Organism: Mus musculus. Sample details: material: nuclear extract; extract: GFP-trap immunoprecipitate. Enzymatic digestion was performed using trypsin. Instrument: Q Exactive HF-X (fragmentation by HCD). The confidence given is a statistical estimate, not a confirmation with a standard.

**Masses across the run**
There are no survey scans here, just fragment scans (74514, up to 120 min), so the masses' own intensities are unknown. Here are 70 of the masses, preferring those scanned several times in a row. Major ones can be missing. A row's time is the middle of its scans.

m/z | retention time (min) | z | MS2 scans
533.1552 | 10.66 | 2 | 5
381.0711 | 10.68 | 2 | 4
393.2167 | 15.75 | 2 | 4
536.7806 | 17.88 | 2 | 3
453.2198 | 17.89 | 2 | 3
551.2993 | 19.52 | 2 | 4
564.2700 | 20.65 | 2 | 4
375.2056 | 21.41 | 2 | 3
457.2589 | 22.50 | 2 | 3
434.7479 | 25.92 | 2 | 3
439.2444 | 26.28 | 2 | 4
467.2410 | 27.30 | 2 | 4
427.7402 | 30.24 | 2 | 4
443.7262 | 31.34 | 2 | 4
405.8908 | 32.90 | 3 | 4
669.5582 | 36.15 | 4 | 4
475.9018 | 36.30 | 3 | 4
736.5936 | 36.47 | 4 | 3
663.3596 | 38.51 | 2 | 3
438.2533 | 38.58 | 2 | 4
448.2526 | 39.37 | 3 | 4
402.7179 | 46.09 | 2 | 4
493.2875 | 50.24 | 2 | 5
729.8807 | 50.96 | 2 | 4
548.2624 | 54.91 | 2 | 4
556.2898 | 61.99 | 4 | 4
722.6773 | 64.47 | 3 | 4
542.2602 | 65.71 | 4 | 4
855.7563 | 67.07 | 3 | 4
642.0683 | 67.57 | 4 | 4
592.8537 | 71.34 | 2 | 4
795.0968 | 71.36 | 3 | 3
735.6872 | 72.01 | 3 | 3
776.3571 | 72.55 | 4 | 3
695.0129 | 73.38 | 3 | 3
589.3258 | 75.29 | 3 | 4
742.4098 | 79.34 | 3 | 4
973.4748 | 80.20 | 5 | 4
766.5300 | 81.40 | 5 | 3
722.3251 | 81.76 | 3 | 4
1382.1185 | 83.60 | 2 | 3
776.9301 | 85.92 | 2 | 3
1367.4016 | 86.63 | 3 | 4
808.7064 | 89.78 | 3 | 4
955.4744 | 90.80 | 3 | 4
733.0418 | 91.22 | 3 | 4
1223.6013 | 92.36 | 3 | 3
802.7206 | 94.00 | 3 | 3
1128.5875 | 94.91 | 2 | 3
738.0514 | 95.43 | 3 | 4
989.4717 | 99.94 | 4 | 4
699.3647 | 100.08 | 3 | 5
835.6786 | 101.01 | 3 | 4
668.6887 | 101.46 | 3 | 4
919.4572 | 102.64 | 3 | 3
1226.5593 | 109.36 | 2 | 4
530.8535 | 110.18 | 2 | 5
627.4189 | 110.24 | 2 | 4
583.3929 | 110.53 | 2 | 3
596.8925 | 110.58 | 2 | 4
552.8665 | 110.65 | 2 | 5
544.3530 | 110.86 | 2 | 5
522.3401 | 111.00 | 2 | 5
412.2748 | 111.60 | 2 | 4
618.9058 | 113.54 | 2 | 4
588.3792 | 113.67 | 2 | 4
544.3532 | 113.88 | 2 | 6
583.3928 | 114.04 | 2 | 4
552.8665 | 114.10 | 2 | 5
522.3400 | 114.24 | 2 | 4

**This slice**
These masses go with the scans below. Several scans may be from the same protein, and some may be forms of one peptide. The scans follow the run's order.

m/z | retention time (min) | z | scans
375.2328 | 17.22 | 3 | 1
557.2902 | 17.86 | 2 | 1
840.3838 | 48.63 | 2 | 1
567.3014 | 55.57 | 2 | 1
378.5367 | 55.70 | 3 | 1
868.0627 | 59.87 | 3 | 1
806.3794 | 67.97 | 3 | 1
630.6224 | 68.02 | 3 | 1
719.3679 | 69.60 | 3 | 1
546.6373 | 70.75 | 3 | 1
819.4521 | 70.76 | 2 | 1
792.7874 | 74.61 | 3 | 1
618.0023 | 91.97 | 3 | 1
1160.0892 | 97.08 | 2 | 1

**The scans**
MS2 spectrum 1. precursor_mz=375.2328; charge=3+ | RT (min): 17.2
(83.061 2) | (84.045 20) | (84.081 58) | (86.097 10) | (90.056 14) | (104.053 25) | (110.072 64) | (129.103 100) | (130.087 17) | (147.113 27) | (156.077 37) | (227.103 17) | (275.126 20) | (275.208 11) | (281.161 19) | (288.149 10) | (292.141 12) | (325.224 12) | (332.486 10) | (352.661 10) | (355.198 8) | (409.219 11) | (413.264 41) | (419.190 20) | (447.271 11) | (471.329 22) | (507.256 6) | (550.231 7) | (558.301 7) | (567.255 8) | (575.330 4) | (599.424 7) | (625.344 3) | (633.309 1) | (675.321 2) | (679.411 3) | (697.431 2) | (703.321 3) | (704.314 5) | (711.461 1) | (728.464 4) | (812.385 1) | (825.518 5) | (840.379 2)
Peak annotations:
y1 +K	147.113
y2 +K	275.208
y4 +PV	471.329
y5 +K	599.424
y6 +E	728.464
y7 +P	825.518
y7²⁺	413.264
y1-H2O	129.103
y1-NH3	130.087
b3-H2O	281.161
b5-H2O	507.256
int(KPV)	325.224
int(PEK)	355.198
int(PEKPVK)	679.411
immonium E-H2O	84.045
immonium K-NH3	84.081
Matches:
  QAVPEKPVKK [very strong, 99%]
Probable second peptide in the scan: RMMMQSGRK (3+), giving b2 288.149, b3 419.190, y4 447.271, b4 550.231, y5 575.330

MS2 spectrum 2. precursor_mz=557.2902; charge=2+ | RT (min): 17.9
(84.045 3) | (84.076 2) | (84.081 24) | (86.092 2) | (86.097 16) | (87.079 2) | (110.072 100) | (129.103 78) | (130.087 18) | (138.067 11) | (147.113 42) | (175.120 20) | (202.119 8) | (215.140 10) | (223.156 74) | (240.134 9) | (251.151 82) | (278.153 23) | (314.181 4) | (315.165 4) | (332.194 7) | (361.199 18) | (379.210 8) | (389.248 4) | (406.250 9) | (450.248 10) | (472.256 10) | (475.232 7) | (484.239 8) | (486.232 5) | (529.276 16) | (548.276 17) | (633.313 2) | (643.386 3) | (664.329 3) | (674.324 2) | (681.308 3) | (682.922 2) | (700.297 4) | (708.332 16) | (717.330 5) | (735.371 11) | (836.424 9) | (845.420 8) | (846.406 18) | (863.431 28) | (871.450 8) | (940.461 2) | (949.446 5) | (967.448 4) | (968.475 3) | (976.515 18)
Peak annotations:
y1 +K	147.113
y2 +M	278.153
y3 +K	406.250
y5 +EE	664.329
y6 +A	735.371
y7 +Q	863.431
y8 +L	976.515
b2 +HL	251.151
b3 +Q	379.210
b4 +A	450.248
b6 +EE	708.332
b7 +K	836.424
b8²⁺ +M	484.239
y1-H2O	129.103
y1-NH3	130.087
y7-H2O	845.420
y7-NH3	846.406
b3-H2O	361.199
b8-H2O²⁺	475.232
a2	223.156
immonium E-H2O	84.045
immonium K-NH3	84.081
immonium L/I	86.097
immonium H	110.072
Matches:
  HLQAEEKMK [very strong, 99%]

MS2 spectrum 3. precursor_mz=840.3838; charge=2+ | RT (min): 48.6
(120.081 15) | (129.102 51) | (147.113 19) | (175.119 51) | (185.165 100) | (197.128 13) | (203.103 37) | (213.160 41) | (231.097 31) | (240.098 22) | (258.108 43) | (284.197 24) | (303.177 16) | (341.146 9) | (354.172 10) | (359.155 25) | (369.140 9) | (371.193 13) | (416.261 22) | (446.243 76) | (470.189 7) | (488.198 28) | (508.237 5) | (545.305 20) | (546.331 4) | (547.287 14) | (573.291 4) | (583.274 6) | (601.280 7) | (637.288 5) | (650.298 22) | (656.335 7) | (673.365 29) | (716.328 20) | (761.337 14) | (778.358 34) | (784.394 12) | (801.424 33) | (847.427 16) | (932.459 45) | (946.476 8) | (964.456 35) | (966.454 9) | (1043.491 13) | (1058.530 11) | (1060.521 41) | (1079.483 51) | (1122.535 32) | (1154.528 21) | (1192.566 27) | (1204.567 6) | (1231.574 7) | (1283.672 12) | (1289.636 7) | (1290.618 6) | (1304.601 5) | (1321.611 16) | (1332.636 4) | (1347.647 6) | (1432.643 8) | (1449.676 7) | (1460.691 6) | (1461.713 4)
Peak annotations:
y1 +K	147.113
y4 +PMA	446.243
y5 +T	547.287
y6 +C	650.298
y7 +Q	778.358
y9 +SV	964.456
y10 +D	1079.483
y11 +L	1192.566
y12 +E	1321.611
y13 +Q	1449.676
b2 +TE	231.097
b3 +Q	359.155
b4 +E	488.198
b5 +L	601.280
y1-H2O	129.102
y7-NH3	761.337
y13-NH3	1432.643
y13-H2O²⁺	716.328
b3-H2O	341.146
b4-H2O	470.189
b5-H2O	583.274
a2	203.103
int(QEL)	371.193
Matches:
  TEQELDSVQCTPMAK [very strong, 99%]

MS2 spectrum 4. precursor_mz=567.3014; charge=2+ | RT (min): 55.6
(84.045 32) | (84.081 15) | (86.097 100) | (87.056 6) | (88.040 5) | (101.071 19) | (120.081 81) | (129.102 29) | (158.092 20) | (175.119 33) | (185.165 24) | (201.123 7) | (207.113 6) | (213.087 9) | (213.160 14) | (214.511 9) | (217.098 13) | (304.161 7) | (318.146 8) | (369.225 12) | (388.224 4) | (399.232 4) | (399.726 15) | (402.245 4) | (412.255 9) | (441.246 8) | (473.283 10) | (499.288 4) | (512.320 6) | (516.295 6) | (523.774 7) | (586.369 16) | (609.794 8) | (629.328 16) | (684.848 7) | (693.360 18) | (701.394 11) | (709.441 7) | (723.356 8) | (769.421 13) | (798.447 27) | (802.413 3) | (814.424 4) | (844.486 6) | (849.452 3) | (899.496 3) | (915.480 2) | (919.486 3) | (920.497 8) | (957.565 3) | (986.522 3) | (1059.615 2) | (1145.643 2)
Peak annotations:
y1 +R	175.119
y3 +LN	402.245
y4 +A	473.283
y5 +L	586.369
y6 +D	701.394
y7 +P	798.447
y7²⁺	399.726
y8 +T	899.496
y9 +S	986.522
y1-NH3	158.092
y8-H2O²⁺	441.246
b2-H2O	217.098
b3-H2O	318.146
a2	207.113
int(PD)	213.087
int(LALN)	412.255
immonium L/I	86.097
immonium N	87.056
immonium D	88.040
immonium F	120.081
Matches:
  FSTPDLALNR [very strong, 99%]

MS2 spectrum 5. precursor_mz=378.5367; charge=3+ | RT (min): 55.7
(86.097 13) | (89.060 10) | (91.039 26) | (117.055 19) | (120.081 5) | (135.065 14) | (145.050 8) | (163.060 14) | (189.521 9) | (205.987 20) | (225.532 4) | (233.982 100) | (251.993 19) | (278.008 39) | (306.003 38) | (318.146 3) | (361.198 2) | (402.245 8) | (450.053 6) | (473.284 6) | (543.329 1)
Peak annotations:
y3 +LNR	402.245
y4 +A	473.284
b3-H2O	318.146
immonium L/I	86.097
immonium F	120.081
Matches:
  FSTPDLALNR [weak, 60%]

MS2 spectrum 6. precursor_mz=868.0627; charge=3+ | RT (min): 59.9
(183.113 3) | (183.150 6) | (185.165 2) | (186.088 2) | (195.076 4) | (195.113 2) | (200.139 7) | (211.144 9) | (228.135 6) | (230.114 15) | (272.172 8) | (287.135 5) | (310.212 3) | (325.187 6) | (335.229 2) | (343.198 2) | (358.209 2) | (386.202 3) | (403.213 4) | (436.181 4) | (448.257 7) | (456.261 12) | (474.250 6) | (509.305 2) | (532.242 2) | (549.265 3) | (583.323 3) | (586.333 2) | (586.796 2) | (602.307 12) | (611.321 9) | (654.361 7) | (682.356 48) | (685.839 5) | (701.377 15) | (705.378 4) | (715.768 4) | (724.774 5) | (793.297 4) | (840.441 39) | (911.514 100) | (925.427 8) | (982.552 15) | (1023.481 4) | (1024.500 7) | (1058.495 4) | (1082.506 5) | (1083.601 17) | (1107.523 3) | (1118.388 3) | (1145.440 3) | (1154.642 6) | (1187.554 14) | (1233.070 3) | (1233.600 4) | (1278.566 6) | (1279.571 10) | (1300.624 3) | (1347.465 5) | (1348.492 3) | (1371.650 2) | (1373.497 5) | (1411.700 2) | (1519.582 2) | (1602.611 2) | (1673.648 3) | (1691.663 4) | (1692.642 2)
Peak annotations:
y2 +PR	272.172
y3 +M	403.213
y4 +A	474.250
y5 +Q	602.307
y6 +V	701.377
y8 +PL	911.514
y8²⁺	456.261
y9 +A	982.552
y10 +T	1083.601
y11 +A	1154.642
b2 +TQ	230.114
b3 +G	287.135
b4 +V	386.202
b11	1145.440
b14²⁺ +SDT	724.774
b15 +A	1519.582
b17 +TA	1691.663
b14-H2O²⁺	715.768
b16-H2O	1602.611
b17-H2O	1673.648
a4	358.209
int(PL-CO)	183.150
int(QG)	186.088
int(VQ-CO)	200.139
int(PL)	211.144
int(VQ)	228.135
int(PLV)	310.212
int(PLVQA)	509.305
Matches:
  TQGVDGDHCMTSDTATAPLVQAMPR [very strong, 99%]

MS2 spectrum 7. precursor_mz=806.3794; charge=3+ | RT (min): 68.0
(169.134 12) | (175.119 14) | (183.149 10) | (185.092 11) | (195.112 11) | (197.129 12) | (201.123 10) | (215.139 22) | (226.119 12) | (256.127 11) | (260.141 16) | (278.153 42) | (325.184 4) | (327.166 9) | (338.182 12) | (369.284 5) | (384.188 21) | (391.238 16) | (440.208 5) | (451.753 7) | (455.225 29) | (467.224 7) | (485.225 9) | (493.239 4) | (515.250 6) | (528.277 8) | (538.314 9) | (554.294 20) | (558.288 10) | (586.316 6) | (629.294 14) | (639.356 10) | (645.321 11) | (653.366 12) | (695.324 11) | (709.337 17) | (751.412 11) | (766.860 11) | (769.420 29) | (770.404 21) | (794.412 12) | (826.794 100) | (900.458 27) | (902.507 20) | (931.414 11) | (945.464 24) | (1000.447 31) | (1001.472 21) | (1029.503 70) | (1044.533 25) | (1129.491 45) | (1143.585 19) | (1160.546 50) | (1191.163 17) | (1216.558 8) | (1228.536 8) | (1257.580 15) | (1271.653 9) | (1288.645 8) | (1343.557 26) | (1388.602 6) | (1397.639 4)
Peak annotations:
y2 +MK	278.153
y3 +L	391.238
y4 +F	538.314
y5 +T	639.356
y6 +M	770.404
y8 +DD	1000.447
y9 +E	1129.491
y10 +K	1257.580
y10²⁺	629.294
y11 +M	1388.602
b4	528.277
b6 +LQ	769.420
b7 +M	900.458
b8 +E	1029.503
b8²⁺	515.250
b9 +M	1160.546
b10 +K	1288.645
b11²⁺ +E	709.337
b12²⁺ +D	766.860
y2-H2O	260.141
b4-NH3²⁺	256.127
b6-H2O	751.412
b15-H2O²⁺	931.414
a2	215.139
Matches:
  EIERLQMEMKEDDMTFLMK [very strong, 99%]

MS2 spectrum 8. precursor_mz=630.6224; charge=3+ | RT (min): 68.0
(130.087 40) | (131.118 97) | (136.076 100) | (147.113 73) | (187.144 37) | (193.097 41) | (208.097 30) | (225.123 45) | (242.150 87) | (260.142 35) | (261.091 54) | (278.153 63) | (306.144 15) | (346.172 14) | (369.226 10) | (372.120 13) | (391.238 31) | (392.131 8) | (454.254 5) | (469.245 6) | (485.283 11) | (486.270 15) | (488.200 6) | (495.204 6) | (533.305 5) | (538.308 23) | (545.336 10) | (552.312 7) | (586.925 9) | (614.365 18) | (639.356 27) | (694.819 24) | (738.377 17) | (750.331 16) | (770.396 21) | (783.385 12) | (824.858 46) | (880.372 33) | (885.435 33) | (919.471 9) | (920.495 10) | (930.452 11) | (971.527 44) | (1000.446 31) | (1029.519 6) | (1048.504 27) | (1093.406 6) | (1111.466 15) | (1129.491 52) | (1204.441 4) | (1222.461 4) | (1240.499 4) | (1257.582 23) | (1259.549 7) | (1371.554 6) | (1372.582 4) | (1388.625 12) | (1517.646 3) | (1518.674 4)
Relative to scan 7, this peptide measures about 527.27 Da lighter. The peaks in common include that scan's y3, y4, y5, y6, y8, y9, y10 and y11. Moved by the same mass: that scan's b6 to 242.150 (b2 here).
Peak annotations:
y1 +K	147.113
y2 +M	278.153
y3 +L	391.238
y4 +F	538.308
y5 +T	639.356
y6 +M	770.396
y8 +DD	1000.446
y9 +E	1129.491
y10 +K	1257.582
y11 +M	1388.625
y11²⁺	694.819
y13²⁺ +ME	824.858
b2 +LQ	242.150
y1-NH3	130.087
y2-H2O	260.142
y12-H2O²⁺	750.331
y14-NH3²⁺	880.372
b2-NH3	225.123
int(ME)	261.091
int(MEM)	392.131
int(KEDD)	488.200
Matches:
  LQMEMKEDDMTFLMK [very strong, 99%]

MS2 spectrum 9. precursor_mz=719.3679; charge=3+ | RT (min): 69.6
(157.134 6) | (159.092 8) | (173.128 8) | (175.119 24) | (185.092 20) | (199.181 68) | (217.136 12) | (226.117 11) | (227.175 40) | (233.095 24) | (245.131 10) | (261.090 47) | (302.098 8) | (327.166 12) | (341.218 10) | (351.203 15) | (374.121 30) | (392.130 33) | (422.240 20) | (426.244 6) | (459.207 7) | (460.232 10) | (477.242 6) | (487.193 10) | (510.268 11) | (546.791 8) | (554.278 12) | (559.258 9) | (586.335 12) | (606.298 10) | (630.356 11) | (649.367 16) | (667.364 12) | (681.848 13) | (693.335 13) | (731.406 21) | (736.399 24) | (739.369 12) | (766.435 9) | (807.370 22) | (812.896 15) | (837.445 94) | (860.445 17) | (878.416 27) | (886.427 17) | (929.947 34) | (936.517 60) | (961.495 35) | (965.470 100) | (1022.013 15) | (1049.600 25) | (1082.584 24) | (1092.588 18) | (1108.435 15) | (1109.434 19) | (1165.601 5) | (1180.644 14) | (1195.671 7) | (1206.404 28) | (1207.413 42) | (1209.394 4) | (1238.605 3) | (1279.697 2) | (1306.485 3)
Peak annotations:
y1 +R	175.119
y6	606.298
y7 +S	693.335
y9 +AN	878.416
y13²⁺	681.848
y14²⁺ +D	739.369
y15²⁺ +F	812.896
y16²⁺ +F	886.427
y17²⁺ +S	929.947
y18²⁺ +A	965.470
y19²⁺ +L	1022.013
b2 +LL	227.175
b10	1165.601
a2	199.181
Matches:
  LLASFFDRNTLANSCGTGIR [very strong, 99%]

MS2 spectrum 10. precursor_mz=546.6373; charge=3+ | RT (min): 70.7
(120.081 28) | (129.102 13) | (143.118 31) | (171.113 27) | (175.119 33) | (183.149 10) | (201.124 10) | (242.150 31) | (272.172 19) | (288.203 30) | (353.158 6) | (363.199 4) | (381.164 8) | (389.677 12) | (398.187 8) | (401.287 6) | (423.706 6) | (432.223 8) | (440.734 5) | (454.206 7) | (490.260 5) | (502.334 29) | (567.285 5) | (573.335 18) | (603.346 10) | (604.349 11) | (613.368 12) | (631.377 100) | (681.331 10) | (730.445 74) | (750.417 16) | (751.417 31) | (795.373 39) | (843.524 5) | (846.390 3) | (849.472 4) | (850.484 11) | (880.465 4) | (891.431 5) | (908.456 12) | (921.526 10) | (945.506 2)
Peak annotations:
y1 +R	175.119
y2 +L	288.203
y3 +L	401.287
y4 +T	502.334
y5 +E	631.377
y6 +V	730.445
y7 +L	843.524
b3 +TNH	353.158
b4 +T	454.206
b5 +L	567.285
b6 +N	681.331
b7 +N	795.373
b7²⁺	398.187
b8 +L	908.456
y5-H2O	613.368
b7-NH3²⁺	389.677
b8-NH3	891.431
a8	880.465
Matches:
  TNHTLNNLVETLLR [very strong, 99%]
Probable second peptide in the scan: GLAVFISDIR (2+), giving b2 171.113, b3 242.150, y4 490.260, y5 603.346, y6 750.417

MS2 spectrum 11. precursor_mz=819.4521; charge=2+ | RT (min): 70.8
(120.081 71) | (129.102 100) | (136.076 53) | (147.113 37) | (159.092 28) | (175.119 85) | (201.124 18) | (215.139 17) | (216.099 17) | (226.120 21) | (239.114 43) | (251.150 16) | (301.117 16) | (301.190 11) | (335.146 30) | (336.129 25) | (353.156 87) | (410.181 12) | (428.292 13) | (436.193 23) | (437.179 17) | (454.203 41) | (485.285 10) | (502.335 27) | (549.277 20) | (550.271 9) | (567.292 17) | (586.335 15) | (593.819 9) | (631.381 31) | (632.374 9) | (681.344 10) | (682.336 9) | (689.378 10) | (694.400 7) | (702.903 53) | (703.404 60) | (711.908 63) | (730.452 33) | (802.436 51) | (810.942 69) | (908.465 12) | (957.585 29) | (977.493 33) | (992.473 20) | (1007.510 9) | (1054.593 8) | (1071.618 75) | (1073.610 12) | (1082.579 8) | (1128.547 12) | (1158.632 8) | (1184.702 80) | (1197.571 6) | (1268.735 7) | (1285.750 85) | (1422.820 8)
The same neutral mass as scan 10, in a different charge state and at about the same time. The peaks in common include that scan's b4, b5, b6, b8, y1, y4, y5 and y6.
Peak annotations:
y1 +R	175.119
y4 +TLL	502.335
y5 +E	631.381
y6 +V	730.452
y8 +NL	957.585
y9 +N	1071.618
y10 +L	1184.702
y11 +T	1285.750
y12 +H	1422.820
y12²⁺	711.908
b2 +TN	216.099
b3 +H	353.156
b4 +T	454.203
b5 +L	567.292
b6 +N	681.344
b8 +NL	908.465
b9 +V	1007.510
y9-NH3	1054.593
y11-NH3	1268.735
y12-H2O²⁺	702.903
y12-NH3²⁺	703.404
b3-H2O	335.146
b3-NH3	336.129
b4-H2O	436.193
b4-NH3	437.179
b5-H2O	549.277
b5-NH3	550.271
prec-NH3²⁺	810.942
int(TL)	215.139
int(HT)	239.114
Matches:
  TNHTLNNLVETLLR [very strong, 99%]

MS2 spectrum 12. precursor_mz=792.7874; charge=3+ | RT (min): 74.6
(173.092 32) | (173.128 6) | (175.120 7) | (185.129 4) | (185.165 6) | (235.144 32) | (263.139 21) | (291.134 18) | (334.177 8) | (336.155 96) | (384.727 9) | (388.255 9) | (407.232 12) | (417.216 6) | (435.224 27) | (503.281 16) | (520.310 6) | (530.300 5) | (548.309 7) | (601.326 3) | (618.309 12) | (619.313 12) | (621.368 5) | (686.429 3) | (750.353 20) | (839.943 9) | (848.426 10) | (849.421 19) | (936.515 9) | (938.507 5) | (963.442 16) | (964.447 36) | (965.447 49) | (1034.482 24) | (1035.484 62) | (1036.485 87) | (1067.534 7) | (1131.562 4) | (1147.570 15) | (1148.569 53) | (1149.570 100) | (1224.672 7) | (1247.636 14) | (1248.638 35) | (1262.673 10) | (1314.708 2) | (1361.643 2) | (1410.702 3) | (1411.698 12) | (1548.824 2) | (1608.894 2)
Peak annotations:
y1 +R	175.120
y11	1224.672
y15	1608.894
b6²⁺	384.727
b9²⁺ +LAS	520.310
Matches:
  IRVRQDLASLPAELINQIGNR [weak, 60%]
Probable second peptide in the scan: TAYVLADVMDDQLK (2+), giving b2 173.092, b3 336.155, y3 388.255, b4 435.224, y4 503.281, b5 548.309, y5 618.309, y7 848.426, y8 963.442, y9 1034.482, y10 1147.570

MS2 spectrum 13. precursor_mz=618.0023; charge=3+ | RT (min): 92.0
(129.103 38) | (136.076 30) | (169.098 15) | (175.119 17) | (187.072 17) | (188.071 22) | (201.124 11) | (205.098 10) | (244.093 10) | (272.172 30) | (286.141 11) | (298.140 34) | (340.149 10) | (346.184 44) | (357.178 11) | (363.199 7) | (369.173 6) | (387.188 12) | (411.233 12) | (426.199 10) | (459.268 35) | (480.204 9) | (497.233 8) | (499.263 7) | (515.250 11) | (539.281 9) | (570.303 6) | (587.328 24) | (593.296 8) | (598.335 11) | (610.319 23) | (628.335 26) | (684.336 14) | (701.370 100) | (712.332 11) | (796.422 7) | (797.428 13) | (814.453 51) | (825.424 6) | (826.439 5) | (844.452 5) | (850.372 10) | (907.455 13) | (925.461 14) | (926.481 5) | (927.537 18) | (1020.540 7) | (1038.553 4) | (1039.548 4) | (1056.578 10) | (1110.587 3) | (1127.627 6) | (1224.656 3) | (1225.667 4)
Peak annotations:
y1 +R	175.119
y3 +GN	346.184
y4 +I	459.268
y5 +Q	587.328
y6 +N	701.370
y7 +I	814.453
y8 +L	927.537
y9 +E	1056.578
y10 +A	1127.627
y11 +P	1224.656
b2 +QD	244.093
b3 +L	357.178
b5 +AS	515.250
b6 +L	628.335
b8 +PA	796.422
b9 +E	925.461
b10 +L	1038.553
y5-NH3	570.303
y6-NH3	684.336
y7-NH3	797.428
y9-NH3	1039.548
y10-NH3	1110.587
b3-NH3	340.149
b5-H2O	497.233
b6-H2O	610.319
b9-H2O	907.455
b10-H2O	1020.540
int(PA)	169.098
int(SL)	201.124
int(PAE)	298.140
int(DLAS)	387.188
y11 M+1	1225.667
Matches:
  QDLASLPAELINQIGNR [very strong, 99%]

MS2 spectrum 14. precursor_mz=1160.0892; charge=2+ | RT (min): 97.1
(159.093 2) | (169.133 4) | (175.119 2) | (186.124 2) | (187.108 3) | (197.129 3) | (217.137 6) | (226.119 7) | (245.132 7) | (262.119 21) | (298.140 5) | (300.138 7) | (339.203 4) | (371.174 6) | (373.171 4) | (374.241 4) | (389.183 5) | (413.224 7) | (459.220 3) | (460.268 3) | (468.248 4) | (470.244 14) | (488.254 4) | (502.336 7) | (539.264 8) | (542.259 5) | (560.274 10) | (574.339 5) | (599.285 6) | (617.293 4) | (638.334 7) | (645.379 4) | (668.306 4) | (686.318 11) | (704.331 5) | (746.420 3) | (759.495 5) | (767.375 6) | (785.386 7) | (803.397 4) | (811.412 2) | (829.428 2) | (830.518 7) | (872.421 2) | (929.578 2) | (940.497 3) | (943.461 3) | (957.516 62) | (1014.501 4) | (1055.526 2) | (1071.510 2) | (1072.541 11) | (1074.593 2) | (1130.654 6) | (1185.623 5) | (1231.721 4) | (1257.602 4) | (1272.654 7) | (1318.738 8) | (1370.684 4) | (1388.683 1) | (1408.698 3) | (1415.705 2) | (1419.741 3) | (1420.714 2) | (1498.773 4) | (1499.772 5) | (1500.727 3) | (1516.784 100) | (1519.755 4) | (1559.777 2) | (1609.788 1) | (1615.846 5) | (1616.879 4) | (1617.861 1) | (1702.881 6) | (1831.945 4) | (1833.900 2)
Peak annotations:
y5	574.339
y6 +A	645.379
y7 +T	746.420
y9 +PN	957.516
y10 +D	1072.541
y11 +L	1185.623
y12 +S	1272.654
y13 +F	1419.741
y14 +P	1516.784
y15 +V	1615.846
y16 +S	1702.881
y17 +E	1831.945
b2 +ML	245.132
b4 +GS	389.183
b5 +V	488.254
b6 +E	617.293
b7 +S	704.331
b8 +V	803.397
y9-NH3	940.497
y10-NH3	1055.526
y14-H2O	1498.773
y14-NH3	1499.772
b4-H2O	371.174
b5-H2O	470.244
b6-H2O	599.285
b7-H2O	686.318
b8-H2O	785.386
a2	217.137
int(VP-CO)	169.133
int(SV)	187.108
int(VP)	197.129
int(GSVE)	373.171
int(PFSLD)	560.274
immonium W	159.093
Matches:
  MLGSVESVPFSLDPNTAAGWLK [very strong, 99%]

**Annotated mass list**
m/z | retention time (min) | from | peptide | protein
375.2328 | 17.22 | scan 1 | QAVPEKPVKK | Sub1
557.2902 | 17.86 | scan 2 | HLQAEEKMK | Trim35
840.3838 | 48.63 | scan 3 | TEQELDSVQCTPMAK | Nacc1
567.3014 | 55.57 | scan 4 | FSTPDLALNR | Nacc1
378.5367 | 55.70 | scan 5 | FSTPDLALNR (uncertain) | Nacc1, if the peptide is right
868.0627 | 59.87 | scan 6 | TQGVDGDHCMTSDTATAPLVQAMPR | Trim35
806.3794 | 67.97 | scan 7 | EIERLQMEMKEDDMTFLMK | Trim35
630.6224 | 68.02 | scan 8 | LQMEMKEDDMTFLMK | Trim35
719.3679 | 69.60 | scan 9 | LLASFFDRNTLANSCGTGIR | Nacc1
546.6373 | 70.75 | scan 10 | TNHTLNNLVETLLR | Trim35
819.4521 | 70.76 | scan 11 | TNHTLNNLVETLLR | Trim35
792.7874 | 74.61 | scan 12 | IRVRQDLASLPAELINQIGNR (uncertain) | Nacc1, if the peptide is right
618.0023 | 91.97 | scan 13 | QDLASLPAELINQIGNR | Nacc1
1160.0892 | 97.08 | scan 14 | MLGSVESVPFSLDPNTAAGWLK | Trim35

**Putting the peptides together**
- Scans 2, 6, 7, 8, 10, 11 and 14: 6 peptides of E3 ubiquitin-protein ligase TRIM35 (Trim35, Q8C006). These scans cover residues 71-84, 217-225, 237-255, 295-316 and 410-434 of its 501 residues.
- Scans 3, 4, 9 and 13: 4 peptides of Nucleus accumbens-associated protein 1 (Nacc1, Q7TSZ8). These scans cover residues 168-182, 207-216, 324-340 and 388-407 of its 514 residues. Scans 5 and 12 may belong here too.